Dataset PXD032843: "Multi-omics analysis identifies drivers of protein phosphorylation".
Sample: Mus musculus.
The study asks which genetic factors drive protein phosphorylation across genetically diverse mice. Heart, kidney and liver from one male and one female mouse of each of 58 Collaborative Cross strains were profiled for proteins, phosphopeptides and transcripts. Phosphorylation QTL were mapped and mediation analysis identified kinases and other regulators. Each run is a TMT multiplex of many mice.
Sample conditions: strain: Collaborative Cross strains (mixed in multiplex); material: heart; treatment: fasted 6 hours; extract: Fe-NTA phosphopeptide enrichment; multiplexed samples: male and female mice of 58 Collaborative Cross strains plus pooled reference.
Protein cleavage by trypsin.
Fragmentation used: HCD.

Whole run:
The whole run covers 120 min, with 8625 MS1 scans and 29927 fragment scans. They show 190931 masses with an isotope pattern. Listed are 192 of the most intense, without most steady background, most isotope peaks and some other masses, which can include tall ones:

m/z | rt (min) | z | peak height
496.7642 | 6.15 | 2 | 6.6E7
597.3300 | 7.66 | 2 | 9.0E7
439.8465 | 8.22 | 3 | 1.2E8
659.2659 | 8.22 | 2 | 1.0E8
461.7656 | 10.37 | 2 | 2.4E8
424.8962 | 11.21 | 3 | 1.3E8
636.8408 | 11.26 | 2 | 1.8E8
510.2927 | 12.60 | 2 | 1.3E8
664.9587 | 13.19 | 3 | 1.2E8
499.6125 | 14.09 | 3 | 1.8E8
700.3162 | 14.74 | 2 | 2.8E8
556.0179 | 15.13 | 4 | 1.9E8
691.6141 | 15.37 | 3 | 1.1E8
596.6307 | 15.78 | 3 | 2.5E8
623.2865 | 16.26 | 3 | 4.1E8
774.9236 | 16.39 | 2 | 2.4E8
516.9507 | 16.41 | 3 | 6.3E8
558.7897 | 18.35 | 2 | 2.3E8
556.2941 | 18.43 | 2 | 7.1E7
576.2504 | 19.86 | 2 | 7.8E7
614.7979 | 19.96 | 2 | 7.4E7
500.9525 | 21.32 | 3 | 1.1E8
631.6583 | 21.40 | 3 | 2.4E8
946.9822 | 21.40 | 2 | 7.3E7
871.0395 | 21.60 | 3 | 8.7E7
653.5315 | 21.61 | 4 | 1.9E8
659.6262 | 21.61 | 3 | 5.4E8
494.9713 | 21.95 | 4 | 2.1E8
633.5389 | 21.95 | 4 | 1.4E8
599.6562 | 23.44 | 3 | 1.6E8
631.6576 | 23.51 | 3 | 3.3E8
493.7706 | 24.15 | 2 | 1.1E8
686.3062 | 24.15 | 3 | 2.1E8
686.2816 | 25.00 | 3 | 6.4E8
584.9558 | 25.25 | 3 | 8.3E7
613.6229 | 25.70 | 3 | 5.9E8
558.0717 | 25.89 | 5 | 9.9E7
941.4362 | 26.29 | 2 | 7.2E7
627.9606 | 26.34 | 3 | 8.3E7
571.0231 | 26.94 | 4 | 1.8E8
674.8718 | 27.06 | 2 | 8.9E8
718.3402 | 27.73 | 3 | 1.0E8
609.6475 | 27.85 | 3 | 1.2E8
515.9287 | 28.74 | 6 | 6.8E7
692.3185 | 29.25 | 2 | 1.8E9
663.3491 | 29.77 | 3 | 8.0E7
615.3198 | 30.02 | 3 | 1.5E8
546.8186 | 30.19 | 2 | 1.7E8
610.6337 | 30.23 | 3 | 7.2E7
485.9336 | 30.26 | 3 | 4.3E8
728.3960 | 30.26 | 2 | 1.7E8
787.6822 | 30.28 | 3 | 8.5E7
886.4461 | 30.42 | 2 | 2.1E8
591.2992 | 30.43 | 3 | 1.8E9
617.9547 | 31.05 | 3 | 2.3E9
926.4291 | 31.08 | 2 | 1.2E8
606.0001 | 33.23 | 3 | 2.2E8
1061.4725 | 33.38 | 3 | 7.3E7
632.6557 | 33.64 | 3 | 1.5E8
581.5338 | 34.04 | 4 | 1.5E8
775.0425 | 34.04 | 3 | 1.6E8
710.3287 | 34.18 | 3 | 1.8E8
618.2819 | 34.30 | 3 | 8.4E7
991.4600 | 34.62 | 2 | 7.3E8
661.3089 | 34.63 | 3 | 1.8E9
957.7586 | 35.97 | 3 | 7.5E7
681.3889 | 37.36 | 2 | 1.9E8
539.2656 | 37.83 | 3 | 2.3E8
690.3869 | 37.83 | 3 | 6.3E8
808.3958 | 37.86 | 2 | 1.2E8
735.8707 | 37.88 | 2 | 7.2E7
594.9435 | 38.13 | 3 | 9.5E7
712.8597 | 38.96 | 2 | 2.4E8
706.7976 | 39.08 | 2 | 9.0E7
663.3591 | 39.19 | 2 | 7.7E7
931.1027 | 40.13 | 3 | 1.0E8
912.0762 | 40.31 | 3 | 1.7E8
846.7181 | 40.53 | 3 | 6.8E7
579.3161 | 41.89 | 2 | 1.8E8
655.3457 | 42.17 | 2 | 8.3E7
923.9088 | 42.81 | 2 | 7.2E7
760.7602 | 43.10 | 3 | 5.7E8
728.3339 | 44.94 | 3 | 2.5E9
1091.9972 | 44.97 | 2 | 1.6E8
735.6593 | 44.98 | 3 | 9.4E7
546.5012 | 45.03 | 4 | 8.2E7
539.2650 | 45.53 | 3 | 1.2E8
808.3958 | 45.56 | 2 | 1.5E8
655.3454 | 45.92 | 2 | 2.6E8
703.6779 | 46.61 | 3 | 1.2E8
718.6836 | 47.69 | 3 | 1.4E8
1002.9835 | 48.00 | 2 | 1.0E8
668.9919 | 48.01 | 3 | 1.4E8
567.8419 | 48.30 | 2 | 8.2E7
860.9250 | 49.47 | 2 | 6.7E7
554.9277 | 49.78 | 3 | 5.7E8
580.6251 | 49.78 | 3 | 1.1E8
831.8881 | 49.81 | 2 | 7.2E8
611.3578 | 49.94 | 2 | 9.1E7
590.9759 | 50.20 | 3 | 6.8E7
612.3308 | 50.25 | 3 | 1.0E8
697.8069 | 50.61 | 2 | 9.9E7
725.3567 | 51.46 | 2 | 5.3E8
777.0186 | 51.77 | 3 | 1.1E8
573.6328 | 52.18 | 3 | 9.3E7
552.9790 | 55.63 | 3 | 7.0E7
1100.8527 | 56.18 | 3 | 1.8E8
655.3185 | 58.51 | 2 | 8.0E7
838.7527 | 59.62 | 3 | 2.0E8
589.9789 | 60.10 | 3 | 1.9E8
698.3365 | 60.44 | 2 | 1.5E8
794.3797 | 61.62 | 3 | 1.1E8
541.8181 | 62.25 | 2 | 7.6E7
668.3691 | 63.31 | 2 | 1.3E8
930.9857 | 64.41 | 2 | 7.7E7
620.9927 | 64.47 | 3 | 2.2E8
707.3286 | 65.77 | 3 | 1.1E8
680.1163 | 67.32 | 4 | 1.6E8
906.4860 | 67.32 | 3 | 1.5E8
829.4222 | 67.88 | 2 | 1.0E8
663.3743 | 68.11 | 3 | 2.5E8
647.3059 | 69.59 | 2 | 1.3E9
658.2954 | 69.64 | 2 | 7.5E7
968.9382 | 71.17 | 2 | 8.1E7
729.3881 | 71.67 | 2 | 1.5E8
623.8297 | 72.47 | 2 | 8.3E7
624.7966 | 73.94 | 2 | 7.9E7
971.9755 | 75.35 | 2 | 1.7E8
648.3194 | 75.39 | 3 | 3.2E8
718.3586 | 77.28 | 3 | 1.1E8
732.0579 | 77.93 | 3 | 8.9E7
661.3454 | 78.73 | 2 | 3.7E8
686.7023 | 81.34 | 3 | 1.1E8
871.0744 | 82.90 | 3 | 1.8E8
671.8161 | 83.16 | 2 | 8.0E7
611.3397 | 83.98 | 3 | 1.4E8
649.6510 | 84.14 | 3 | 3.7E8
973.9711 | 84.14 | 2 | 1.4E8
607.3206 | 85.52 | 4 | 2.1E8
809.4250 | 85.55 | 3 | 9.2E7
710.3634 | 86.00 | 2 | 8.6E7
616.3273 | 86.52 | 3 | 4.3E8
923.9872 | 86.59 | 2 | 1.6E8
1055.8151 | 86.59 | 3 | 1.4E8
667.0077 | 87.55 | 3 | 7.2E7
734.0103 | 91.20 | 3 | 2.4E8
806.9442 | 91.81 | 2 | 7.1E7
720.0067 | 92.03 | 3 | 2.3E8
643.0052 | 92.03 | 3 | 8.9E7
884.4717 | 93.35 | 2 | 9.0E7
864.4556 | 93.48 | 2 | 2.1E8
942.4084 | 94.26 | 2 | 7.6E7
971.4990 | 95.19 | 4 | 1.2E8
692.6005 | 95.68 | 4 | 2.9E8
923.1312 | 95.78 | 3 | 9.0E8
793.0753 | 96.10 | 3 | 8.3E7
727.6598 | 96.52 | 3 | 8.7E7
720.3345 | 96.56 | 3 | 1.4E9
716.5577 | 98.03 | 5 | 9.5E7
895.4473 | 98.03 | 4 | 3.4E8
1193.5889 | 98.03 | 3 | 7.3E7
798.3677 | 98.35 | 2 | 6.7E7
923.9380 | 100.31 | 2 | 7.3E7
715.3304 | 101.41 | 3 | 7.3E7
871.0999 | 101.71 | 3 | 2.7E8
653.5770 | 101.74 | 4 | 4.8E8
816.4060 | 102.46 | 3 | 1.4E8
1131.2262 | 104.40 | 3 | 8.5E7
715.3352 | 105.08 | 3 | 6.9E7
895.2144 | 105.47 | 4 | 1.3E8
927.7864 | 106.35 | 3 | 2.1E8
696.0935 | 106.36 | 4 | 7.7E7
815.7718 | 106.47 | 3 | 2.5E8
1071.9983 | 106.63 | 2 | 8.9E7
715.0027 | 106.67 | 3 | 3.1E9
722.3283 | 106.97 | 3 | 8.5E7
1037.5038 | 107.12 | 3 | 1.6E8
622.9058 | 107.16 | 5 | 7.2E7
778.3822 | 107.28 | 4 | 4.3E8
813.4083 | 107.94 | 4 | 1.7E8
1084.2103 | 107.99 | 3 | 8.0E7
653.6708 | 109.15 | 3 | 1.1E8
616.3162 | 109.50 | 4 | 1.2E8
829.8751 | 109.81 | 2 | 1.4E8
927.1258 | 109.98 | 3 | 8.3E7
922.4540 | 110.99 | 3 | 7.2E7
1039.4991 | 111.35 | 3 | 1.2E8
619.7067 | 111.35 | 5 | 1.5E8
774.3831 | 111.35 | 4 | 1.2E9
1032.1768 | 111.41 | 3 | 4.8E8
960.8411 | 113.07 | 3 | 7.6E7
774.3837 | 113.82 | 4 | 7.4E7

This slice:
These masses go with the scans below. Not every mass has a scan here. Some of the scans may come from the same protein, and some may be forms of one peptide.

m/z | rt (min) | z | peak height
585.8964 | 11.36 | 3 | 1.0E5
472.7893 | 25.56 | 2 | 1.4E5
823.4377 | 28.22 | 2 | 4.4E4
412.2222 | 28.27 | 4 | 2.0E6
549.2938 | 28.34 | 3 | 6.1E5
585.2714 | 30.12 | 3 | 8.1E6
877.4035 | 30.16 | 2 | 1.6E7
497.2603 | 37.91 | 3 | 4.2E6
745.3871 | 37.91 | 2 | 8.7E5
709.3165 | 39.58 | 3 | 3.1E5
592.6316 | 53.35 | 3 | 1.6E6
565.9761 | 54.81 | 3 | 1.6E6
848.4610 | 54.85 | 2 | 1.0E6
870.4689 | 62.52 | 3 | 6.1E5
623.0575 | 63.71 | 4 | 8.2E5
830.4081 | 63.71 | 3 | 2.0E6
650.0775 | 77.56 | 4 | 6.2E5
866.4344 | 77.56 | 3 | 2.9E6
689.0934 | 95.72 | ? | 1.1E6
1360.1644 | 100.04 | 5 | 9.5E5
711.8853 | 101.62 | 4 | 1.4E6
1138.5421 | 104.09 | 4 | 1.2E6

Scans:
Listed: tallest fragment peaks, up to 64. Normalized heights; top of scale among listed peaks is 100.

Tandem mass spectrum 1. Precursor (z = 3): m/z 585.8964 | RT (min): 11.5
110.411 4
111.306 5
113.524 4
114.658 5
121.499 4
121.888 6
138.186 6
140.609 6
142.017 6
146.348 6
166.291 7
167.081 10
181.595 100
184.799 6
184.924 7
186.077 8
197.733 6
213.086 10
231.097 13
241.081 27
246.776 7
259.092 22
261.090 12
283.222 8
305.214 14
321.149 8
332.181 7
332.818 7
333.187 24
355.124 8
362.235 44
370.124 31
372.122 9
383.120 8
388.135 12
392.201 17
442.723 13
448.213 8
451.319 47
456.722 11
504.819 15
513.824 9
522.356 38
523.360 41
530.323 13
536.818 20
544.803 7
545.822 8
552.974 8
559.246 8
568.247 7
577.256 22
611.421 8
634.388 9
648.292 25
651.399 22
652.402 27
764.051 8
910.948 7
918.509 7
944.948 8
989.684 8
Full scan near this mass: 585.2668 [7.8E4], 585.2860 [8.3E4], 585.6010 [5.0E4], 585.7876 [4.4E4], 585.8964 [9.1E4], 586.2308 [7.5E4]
Peptide call: [TMTpro]-GPAS[Phospho]DS[Phospho]EAEDASR
Reliability: 0.99
Other candidates: n/a
Ions assigned: 333.19 y3; 448.21 y4; 577.26 y5; 648.29 y6; 362.24 b1; 530.32 b3; 559.25 y5-H2O; 305.21 intact tag

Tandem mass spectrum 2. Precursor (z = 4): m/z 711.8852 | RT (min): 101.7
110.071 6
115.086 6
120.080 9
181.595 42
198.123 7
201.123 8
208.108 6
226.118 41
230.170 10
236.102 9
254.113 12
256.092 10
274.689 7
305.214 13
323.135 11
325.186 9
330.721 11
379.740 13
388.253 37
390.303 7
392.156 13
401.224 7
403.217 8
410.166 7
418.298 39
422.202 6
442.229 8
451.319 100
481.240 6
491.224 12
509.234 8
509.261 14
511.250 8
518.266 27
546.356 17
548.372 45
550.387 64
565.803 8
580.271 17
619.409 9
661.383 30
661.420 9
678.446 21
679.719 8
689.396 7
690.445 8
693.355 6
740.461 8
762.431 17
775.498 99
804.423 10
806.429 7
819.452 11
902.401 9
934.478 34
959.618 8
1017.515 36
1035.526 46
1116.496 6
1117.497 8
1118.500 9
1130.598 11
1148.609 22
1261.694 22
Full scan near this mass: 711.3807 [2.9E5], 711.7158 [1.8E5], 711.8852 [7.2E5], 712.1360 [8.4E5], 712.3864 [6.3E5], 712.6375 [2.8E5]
Peptide call: [TMTpro]-IQDTGDTILSS[Phospho]PSSVALPQVK[TMTpro]
Reliability: 0.60
Other candidates: [TMTpro]-IQDTGDTILSSPS[Phospho]SVALPQVK[TMTpro] (prob. 0.15); [TMTpro]-IQDTGDTILSSPSS[Phospho]VALPQVK[TMTpro] (prob. 0.15); [TMTpro]-IQDTGDTILS[Phospho]SPSSVALPQVK[TMTpro] (prob. 0.10)
The peaks do not settle the modification site.
Ions assigned (top candidate): 451.32 y1; 550.39 y2; 678.45 y3; 775.50 y4; 388.25 y4²⁺; 959.62 y6; 418.30 b1; 546.36 b2; 661.38 b3; 762.43 b4; 819.45 b5; 934.48 b6; 1035.53 b7; 1148.61 b8; 1261.69 b9; 661.42 y3-NH3; 379.74 y4-NH3²⁺; 1017.52 b7-H2O; 1130.60 b8-H2O; 390.30 a1; 198.12 int. PQ-CO; 201.12 int. LS; 226.12 int. PQ; 325.19 int. PQV; 442.23 int. PSSVA; 305.21 intact tag

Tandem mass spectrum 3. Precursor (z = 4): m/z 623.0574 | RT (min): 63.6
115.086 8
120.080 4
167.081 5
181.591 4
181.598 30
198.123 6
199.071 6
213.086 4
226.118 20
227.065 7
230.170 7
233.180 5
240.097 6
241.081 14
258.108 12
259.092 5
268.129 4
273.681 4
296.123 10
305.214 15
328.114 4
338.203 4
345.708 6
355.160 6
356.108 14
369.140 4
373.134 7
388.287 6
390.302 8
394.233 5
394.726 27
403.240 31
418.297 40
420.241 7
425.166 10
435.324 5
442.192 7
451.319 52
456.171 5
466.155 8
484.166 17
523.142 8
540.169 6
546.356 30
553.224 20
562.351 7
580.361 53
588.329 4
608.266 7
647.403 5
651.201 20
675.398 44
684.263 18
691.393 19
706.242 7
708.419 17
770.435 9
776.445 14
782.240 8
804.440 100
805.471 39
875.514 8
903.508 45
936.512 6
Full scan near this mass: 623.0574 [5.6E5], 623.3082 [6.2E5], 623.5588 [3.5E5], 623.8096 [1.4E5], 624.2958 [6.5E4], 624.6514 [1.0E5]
Peptide call: [TMTpro]-LQEEVPS[Phospho]EEQMPQEK[TMTpro]
Reliability: 0.99
Other candidates: n/a
Ions assigned: 451.32 y1; 580.36 y2; 708.42 y3; 805.47 y4; 403.24 y4²⁺; 936.51 y5; 418.30 b1; 546.36 b2; 675.40 b3; 804.44 b4; 903.51 b5; 562.35 y2-H2O; 691.39 y3-NH3; 345.71 y3-H2O²⁺; 394.23 y4-H2O²⁺; 394.73 y4-NH3²⁺; 390.30 a1; 647.40 a3; 776.45 a4; 875.51 a5; 198.12 int. PQ-CO; 226.12 int. PQ; 240.10 int. QE-H2O; 241.08 int. EE-H2O; 258.11 int. QE; 259.09 int. EE; 355.16 int. PQE; 523.14 int. PS[Phospho]EE; 651.20 int. PS[Phospho]EEQ; 782.24 int. PS[Phospho]EEQM; 305.21 intact tag

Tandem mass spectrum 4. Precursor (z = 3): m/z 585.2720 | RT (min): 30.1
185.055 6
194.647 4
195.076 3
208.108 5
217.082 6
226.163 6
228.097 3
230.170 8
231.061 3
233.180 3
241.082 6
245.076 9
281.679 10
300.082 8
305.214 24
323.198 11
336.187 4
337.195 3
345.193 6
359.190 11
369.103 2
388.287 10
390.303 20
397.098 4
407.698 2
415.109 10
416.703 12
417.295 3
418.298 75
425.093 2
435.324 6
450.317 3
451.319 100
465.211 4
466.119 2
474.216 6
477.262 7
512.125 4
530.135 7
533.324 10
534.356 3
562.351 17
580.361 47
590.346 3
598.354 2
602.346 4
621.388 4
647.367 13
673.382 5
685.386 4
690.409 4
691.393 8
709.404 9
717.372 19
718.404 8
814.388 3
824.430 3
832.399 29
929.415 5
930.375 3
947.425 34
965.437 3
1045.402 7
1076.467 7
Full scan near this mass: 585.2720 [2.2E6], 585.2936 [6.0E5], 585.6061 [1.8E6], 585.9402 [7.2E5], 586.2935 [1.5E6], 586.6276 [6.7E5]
Peptide call: [TMTpro]-IDS[Phospho]DDDEEK[TMTpro]
Reliability: 0.99
Other candidates: n/a
Ions assigned: 451.32 y1; 226.16 y1²⁺; 580.36 y2; 709.40 y3; 824.43 y4; 418.30 b1; 533.32 b2; 930.38 b5; 1045.40 b6; 562.35 y2-H2O; 281.68 y2-H2O²⁺; 691.39 y3-H2O; 602.35 b3-H3PO4; 717.37 b4-H3PO4; 832.40 b5-H3PO4; 947.43 b6-H3PO4; 1076.47 b7-H3PO4; 390.30 a1; 217.08 int. DE-CO; 231.06 int. DD; 245.08 int. DE; 305.21 intact tag

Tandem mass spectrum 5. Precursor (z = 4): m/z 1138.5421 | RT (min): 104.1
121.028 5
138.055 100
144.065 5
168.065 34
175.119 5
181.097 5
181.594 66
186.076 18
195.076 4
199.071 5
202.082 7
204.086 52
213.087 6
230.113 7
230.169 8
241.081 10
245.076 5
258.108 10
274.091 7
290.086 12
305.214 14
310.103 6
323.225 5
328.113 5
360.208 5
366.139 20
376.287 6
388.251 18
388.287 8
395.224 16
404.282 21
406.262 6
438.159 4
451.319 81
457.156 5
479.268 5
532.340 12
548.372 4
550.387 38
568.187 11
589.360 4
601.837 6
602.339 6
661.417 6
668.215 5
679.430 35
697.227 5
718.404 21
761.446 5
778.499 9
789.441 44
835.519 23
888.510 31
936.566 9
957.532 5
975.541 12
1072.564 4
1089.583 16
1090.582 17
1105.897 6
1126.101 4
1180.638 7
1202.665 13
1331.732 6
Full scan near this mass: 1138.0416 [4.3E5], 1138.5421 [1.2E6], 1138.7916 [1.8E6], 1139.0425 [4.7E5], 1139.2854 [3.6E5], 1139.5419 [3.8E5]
Peptide call: none found

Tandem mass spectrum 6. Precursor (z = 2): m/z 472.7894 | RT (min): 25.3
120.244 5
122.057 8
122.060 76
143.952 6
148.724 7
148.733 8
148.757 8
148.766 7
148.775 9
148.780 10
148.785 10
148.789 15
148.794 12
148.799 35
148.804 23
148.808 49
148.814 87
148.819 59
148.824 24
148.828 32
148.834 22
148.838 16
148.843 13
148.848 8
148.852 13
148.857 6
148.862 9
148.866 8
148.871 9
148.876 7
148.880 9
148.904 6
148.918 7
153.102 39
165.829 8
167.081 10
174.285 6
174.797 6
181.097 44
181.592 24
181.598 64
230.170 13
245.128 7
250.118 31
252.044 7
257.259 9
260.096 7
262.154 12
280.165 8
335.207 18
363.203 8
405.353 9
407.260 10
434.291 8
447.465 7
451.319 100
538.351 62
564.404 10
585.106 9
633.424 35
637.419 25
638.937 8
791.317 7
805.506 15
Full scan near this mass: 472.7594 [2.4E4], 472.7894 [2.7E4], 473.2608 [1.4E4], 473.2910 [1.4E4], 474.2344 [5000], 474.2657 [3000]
Peptide call: no peptide assigned

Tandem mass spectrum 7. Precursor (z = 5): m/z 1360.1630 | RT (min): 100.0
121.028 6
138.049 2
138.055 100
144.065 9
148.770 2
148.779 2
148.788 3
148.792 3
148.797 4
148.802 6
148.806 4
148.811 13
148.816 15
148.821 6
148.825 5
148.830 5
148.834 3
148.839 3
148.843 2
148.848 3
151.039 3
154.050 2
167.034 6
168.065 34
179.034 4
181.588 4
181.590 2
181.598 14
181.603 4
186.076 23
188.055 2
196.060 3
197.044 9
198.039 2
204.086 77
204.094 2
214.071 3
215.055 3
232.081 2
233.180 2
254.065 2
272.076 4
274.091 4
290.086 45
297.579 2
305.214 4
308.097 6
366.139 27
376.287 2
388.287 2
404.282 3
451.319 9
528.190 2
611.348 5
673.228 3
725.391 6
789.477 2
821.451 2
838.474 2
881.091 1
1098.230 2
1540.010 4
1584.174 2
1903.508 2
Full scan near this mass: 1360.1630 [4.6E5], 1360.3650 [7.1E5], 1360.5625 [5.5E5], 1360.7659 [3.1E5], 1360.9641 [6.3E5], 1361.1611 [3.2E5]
Peptide call: unknown

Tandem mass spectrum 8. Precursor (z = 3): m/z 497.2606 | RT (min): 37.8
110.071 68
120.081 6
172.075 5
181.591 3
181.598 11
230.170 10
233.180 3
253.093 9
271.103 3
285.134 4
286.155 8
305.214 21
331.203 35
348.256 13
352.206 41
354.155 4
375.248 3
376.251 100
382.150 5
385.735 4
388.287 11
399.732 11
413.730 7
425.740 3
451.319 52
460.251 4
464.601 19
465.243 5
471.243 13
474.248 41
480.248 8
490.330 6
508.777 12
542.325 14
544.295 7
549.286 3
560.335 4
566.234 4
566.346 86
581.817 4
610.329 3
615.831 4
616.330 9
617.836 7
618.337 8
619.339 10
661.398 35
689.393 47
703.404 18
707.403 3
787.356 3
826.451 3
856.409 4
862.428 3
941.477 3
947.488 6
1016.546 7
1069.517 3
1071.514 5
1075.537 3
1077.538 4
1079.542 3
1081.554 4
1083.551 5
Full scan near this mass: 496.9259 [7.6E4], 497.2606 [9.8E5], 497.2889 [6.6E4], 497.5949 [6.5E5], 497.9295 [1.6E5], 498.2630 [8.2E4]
Peptide call: [TMTpro]-APS[Phospho]FHDK[TMTpro]
Reliability: 0.99
Other candidates: n/a
Ions assigned: 451.32 y1; 566.35 y2; 703.40 y3; 352.21 y3²⁺; 425.74 y4²⁺; 376.25 b1; 460.25 y5-H3PO4²⁺; 1016.55 y6-H3PO4; 508.78 y6-H3PO4²⁺; 542.33 b3-H3PO4; 689.39 b4-H3PO4; 826.45 b5-H3PO4; 413.73 b5-H3PO4²⁺; 941.48 b6-H3PO4; 471.24 b6-H3PO4²⁺; 348.26 a1; 464.60 p-H3PO4³⁺; 253.09 int. HD; 285.13 int. FH; 110.07 imm H; 120.08 imm F; 305.21 intact tag

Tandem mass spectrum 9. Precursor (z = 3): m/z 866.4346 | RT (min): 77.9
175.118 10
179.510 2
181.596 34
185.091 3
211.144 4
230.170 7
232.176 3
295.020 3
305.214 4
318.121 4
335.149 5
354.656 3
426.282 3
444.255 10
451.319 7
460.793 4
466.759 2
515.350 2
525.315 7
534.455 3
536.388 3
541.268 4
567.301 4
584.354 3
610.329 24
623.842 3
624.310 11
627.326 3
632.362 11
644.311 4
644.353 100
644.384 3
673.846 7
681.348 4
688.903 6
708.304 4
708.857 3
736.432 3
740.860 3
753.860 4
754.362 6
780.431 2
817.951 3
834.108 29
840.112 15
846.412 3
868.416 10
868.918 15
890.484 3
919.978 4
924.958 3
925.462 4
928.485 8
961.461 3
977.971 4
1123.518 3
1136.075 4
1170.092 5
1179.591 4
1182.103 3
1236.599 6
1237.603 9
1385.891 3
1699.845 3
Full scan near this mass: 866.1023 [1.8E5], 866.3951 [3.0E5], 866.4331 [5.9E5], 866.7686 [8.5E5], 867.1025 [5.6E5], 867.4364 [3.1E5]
Peptide call: [TMTpro]-NK[TMTpro]S[Phospho]EVDLYNSDPLVC[Carbamidomethyl]R
Reliability: 0.99
Other candidates: n/a
Ions assigned: 175.12 y1; 335.15 y2; 644.35 y5; 846.41 y7; 1123.52 y9; 1236.60 y10; 426.28 b2²⁺; 623.84 b5²⁺; 681.35 b6²⁺; 318.12 y2-NH3; 627.33 y5-NH3; 460.79 b3-H3PO4²⁺; 525.32 b4-H3PO4²⁺; 632.36 b6-H3PO4²⁺; 688.90 b7-H3PO4²⁺; 928.49 b11-H3PO4²⁺; 305.21 intact tag

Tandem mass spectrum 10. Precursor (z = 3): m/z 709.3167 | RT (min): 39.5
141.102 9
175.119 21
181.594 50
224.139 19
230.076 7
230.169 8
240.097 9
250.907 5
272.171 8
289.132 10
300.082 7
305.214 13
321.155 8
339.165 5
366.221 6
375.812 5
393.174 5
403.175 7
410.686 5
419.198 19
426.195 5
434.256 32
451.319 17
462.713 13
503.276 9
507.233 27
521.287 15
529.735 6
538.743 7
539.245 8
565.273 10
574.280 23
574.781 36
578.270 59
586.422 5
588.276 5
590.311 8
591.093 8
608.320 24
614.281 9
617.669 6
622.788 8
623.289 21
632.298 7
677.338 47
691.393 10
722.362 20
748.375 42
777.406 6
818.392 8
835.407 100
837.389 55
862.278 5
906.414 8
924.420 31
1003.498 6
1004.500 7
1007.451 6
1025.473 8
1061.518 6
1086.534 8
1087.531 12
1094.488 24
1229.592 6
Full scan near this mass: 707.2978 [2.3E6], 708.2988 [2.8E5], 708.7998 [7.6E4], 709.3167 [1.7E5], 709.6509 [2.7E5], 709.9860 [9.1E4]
Peptide call: [TMTpro]-ESSNDSTS[Phospho]VSAVASNMR
Reliability: 0.95
Other candidates: n/a
Ions assigned: 175.12 y1; 507.23 y4; 578.27 y5; 677.34 y6; 748.38 y7; 835.41 y8; 434.26 b1; 521.29 b2; 608.32 b3; 722.36 b4; 837.39 b5; 924.42 b6; 1025.47 b7; 289.13 y2-NH3; 403.18 y3-NH3; 1003.50 y10-H3PO4; 503.28 b2-H2O; 590.31 b3-H2O; 906.41 b6-H2O; 1007.45 b7-H2O; 1094.49 b8-H3PO4; 230.08 int. ND; 305.21 intact tag; 1004.50 y10-H3PO4 iso1

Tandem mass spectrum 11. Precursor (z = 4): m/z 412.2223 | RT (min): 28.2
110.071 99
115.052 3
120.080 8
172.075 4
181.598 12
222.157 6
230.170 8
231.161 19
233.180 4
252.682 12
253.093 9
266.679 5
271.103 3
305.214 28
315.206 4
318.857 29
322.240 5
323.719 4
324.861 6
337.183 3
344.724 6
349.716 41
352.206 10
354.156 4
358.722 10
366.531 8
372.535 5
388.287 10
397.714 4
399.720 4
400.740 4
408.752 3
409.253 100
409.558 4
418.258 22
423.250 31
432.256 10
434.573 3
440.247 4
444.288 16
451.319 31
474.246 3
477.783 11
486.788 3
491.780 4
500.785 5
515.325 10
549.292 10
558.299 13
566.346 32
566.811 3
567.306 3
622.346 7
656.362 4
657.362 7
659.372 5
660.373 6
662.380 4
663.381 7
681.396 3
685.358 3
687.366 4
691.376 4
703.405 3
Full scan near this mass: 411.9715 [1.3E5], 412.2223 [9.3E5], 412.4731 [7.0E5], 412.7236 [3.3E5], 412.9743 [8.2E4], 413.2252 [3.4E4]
Against scan 8, the neutral mass is about 156.10 Da heavier. Recurring here: that scan's y1, y2, y3 and y3²⁺.
Peptide call: [TMTpro]-RAPS[Phospho]FHDK[TMTpro]
Reliability: 0.99
Other candidates: n/a
Ions assigned: 451.32 y1; 566.35 y2; 703.41 y3; 352.21 y3²⁺; 231.16 b1²⁺; 266.68 b2²⁺; 315.21 b3²⁺; 515.33 b2-NH3; 349.72 b4-H3PO4²⁺; 423.25 b5-H3PO4²⁺; 491.78 b6-H3PO4²⁺; 549.29 b7-H3PO4²⁺; 253.09 int. HD; 110.07 imm H; 120.08 imm F; 305.21 intact tag

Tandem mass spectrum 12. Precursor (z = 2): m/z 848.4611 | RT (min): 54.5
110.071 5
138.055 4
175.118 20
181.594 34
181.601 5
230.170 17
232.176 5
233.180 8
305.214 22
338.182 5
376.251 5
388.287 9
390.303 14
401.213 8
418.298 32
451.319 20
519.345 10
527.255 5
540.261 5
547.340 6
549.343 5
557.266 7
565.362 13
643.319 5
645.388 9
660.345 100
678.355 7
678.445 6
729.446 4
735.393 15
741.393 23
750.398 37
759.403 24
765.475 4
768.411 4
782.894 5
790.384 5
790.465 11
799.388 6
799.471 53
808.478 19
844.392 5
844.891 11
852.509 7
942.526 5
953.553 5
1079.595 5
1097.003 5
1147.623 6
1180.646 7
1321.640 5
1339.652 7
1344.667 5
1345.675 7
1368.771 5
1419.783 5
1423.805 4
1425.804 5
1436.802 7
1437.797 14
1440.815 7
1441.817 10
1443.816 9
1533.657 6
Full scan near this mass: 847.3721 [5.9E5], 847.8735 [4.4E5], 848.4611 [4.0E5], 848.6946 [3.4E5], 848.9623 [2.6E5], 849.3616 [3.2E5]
Peptide call: [TMTpro]-LTGS[Phospho]TSSLNK[TMTpro]
Reliability: 0.95
Other candidates: n/a
Ions assigned: 451.32 y1; 565.36 y2; 678.45 y3; 765.48 y4; 852.51 y5; 953.55 y6; 418.30 b1; 519.35 b2; 1079.60 y8-H3PO4; 1180.65 y9-H3PO4; 645.39 b4-H3PO4; 1147.62 b9-H3PO4; 390.30 a1; 799.47 p-H3PO4²⁺; 305.21 intact tag

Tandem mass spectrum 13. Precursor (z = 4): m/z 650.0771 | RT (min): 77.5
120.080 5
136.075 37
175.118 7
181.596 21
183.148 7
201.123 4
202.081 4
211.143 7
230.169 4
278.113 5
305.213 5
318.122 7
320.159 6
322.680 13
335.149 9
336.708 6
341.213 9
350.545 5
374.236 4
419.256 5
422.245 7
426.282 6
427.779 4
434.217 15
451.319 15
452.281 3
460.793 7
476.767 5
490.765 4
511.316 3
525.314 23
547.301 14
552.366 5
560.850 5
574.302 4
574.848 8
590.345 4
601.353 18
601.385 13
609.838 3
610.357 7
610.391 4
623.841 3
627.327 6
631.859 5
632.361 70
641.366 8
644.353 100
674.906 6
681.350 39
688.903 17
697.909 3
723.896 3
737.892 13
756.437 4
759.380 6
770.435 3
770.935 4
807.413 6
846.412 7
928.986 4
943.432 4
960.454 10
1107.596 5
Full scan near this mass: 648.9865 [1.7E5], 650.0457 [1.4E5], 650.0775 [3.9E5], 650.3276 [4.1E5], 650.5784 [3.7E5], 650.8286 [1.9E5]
The same neutral mass as scan 9, at another charge and at about the same time. The peaks in common include scan 9's b2²⁺, b5²⁺, b6²⁺, y1, y2, y5 and y7.
Peptide call: [TMTpro]-NK[TMTpro]S[Phospho]EVDLYNSDPLVC[Carbamidomethyl]R
Reliability: 0.99
Other candidates: n/a
Ions assigned: 175.12 y1; 335.15 y2; 434.22 y3; 547.30 y4; 644.35 y5; 322.68 y5²⁺; 759.38 y6; 846.41 y7; 960.45 y8; 419.26 b1; 426.28 b2²⁺; 574.30 b4²⁺; 623.84 b5²⁺; 681.35 b6²⁺; 737.89 b7²⁺; 318.12 y2-NH3; 627.33 y5-NH3; 943.43 y8-NH3; 460.79 b3-H3PO4²⁺; 525.31 b4-H3PO4²⁺; 574.85 b5-H3PO4²⁺; 632.36 b6-H3PO4²⁺; 688.90 b7-H3PO4²⁺; 770.44 b8-H3PO4²⁺; 183.15 int. PL-CO; 202.08 int. NS; 211.14 int. PL; 278.11 int. YN; 136.08 imm Y; 305.21 intact tag; 770.94 b8-H3PO4²⁺ iso1

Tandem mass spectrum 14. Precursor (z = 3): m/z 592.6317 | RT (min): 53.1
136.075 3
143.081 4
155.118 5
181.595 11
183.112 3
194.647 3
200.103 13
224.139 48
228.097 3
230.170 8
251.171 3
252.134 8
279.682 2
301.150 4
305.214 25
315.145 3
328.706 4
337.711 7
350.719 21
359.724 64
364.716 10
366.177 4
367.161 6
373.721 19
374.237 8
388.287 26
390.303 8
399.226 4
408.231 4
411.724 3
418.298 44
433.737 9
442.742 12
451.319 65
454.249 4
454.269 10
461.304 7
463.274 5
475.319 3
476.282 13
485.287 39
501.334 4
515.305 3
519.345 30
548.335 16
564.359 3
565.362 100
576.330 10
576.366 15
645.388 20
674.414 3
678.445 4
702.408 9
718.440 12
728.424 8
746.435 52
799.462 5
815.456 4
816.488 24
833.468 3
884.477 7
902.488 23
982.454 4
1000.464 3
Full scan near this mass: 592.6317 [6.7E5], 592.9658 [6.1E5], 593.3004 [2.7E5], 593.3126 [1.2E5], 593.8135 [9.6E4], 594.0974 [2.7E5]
Against scan 12, this peptide measures about 79.97 Da heavier. Recurring here: scan 12's b1, b2, y1, y2 and y3.
Peptide call: [TMTpro]-LTGS[Phospho]TSS[Phospho]LNK[TMTpro]
Reliability: 0.80
Other candidates: [TMTpro]-LTGST[Phospho]SS[Phospho]LNK[TMTpro] (prob. 0.15)
The peaks do not settle the modification site.
Ions assigned (top candidate): 451.32 y1; 565.36 y2; 678.45 y3; 418.30 b1; 519.35 b2; 576.37 b3; 548.34 y2-NH3; 374.24 y4-H3PO4²⁺; 501.33 b2-H2O; 645.39 b4-H3PO4; 746.44 b5-H3PO4; 833.47 b6-H3PO4; 1000.46 b7-H3PO4; 390.30 a1; 305.21 intact tag

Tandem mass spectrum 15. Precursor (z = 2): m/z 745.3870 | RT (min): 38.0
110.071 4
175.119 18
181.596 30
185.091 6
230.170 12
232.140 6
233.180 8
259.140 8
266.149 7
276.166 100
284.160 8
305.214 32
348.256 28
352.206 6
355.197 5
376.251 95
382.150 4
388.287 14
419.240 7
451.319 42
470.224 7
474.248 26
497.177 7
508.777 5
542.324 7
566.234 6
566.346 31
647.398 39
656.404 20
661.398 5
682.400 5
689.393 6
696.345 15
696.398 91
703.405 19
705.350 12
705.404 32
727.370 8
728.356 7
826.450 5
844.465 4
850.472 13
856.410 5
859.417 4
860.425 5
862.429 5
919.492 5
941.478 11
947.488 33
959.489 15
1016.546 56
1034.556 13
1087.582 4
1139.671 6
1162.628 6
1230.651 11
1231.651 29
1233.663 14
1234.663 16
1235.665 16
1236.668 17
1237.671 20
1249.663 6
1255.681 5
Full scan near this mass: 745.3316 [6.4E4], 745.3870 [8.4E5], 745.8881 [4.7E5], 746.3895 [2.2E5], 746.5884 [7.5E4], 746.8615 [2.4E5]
Same neutral mass as scan 8, at another charge and at about the same time. Shared peaks include scan 8's b1, y1, y2 and y3.
Peptide call: [TMTpro]-APS[Phospho]FHDK[TMTpro]
Reliability: 0.99
Other candidates: n/a
Ions assigned: 451.32 y1; 566.35 y2; 703.41 y3; 850.47 y4; 376.25 b1; 919.49 y5-H3PO4; 1016.55 y6-H3PO4; 508.78 y6-H3PO4²⁺; 542.32 b3-H3PO4; 689.39 b4-H3PO4; 826.45 b5-H3PO4; 941.48 b6-H3PO4; 348.26 a1; 696.40 p-H3PO4²⁺; 110.07 imm H; 305.21 intact tag

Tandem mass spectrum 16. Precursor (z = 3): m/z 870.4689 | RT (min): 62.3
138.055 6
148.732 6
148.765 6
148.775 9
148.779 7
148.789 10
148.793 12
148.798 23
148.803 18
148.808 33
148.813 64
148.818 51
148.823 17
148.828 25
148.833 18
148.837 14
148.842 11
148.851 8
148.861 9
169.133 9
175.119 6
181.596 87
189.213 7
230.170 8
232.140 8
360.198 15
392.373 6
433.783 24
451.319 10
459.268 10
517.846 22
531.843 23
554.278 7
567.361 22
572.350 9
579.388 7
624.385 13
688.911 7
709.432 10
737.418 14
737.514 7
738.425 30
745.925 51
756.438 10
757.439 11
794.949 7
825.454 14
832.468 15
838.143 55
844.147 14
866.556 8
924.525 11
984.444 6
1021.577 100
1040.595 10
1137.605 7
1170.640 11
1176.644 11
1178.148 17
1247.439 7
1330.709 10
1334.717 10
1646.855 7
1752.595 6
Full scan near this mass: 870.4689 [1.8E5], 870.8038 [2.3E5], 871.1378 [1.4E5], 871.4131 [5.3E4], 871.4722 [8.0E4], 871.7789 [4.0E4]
Peptide call: [TMTpro]-K[TMTpro]EPVANQDPVS[Phospho]PSLVQGR
Reliability: 0.80
Other candidates: [TMTpro]-K[TMTpro]EPVANQDPVSPS[Phospho]LVQGR (prob. 0.20)
The peaks do not settle the modification site.
Ions assigned (top candidate): 175.12 y1; 232.14 y2; 360.20 y3; 459.27 y4; 572.35 y5; 756.44 y7; 737.51 b1; 866.56 b2; 433.78 b2²⁺; 531.84 b4²⁺; 567.36 b5²⁺; 624.39 b6²⁺; 745.93 b8²⁺; 738.43 y7-H2O; 825.45 y8-H3PO4; 924.53 y9-H3PO4; 1021.58 y10-H3PO4; 737.42 b8-NH3²⁺

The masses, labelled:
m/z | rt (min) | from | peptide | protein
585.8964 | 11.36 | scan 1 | [TMTpro]-GPAS[Phospho]DS[Phospho]EAEDASR | Iws1
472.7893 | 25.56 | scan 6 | not assigned | -
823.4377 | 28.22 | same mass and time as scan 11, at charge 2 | [TMTpro]-RAPS[Phospho]FHDK[TMTpro] | Cox7b
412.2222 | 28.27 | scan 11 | [TMTpro]-RAPS[Phospho]FHDK[TMTpro] | Cox7b
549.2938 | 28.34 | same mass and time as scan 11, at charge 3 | [TMTpro]-RAPS[Phospho]FHDK[TMTpro] | Cox7b
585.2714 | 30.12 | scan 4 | [TMTpro]-IDS[Phospho]DDDEEK[TMTpro] | Iws1
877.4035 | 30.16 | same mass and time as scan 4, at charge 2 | [TMTpro]-IDS[Phospho]DDDEEK[TMTpro] | Iws1
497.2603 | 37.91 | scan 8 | [TMTpro]-APS[Phospho]FHDK[TMTpro] | Cox7b
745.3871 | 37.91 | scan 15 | [TMTpro]-APS[Phospho]FHDK[TMTpro] | Cox7b
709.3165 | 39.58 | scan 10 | [TMTpro]-ESSNDSTS[Phospho]VSAVASNMR | Chrm2
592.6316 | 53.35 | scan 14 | [TMTpro]-LTGS[Phospho]TSS[Phospho]LNK[TMTpro] (site uncertain) | Exoc1
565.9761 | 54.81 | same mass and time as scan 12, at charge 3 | [TMTpro]-LTGS[Phospho]TSSLNK[TMTpro] | Exoc1
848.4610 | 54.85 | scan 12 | [TMTpro]-LTGS[Phospho]TSSLNK[TMTpro] | Exoc1
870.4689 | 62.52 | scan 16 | [TMTpro]-K[TMTpro]EPVANQDPVS[Phospho]PSLVQGR (site uncertain) | Chrm2
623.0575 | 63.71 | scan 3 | [TMTpro]-LQEEVPS[Phospho]EEQMPQEK[TMTpro] | Golm1
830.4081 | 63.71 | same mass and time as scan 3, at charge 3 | [TMTpro]-LQEEVPS[Phospho]EEQMPQEK[TMTpro] | Golm1
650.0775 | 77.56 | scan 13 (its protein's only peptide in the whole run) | [TMTpro]-NK[TMTpro]S[Phospho]EVDLYNSDPLVC[Carbamidomethyl]R | Mgll (rests on one peptide)
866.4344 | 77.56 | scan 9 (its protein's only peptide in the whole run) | [TMTpro]-NK[TMTpro]S[Phospho]EVDLYNSDPLVC[Carbamidomethyl]R | Mgll (rests on one peptide)
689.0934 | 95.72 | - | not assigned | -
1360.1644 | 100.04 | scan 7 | not assigned | -
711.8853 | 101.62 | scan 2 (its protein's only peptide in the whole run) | [TMTpro]-IQDTGDTILSS[Phospho]PSSVALPQVK[TMTpro] (site uncertain) | Nr3c1 (rests on one peptide)
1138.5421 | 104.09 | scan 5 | not assigned | -

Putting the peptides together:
- Scans 1 and 4: 2 peptides of Protein IWS1 homolog (Iws1, Q8C1D8). These scans cover residues 258-270 and 319-327 of its 766 residues.
- Scans 8, 11 and 15: 2 peptides of Cytochrome c oxidase subunit 7B, mitochondrial (Cox7b, P56393). These scans cover residues 29-36 of its 80 residues.
- Scans 10 and 16: 2 peptides of Muscarinic acetylcholine receptor M2 (Chrm2, Q9ERZ4). These scans cover residues 222-239 and 281-297 of its 466 residues.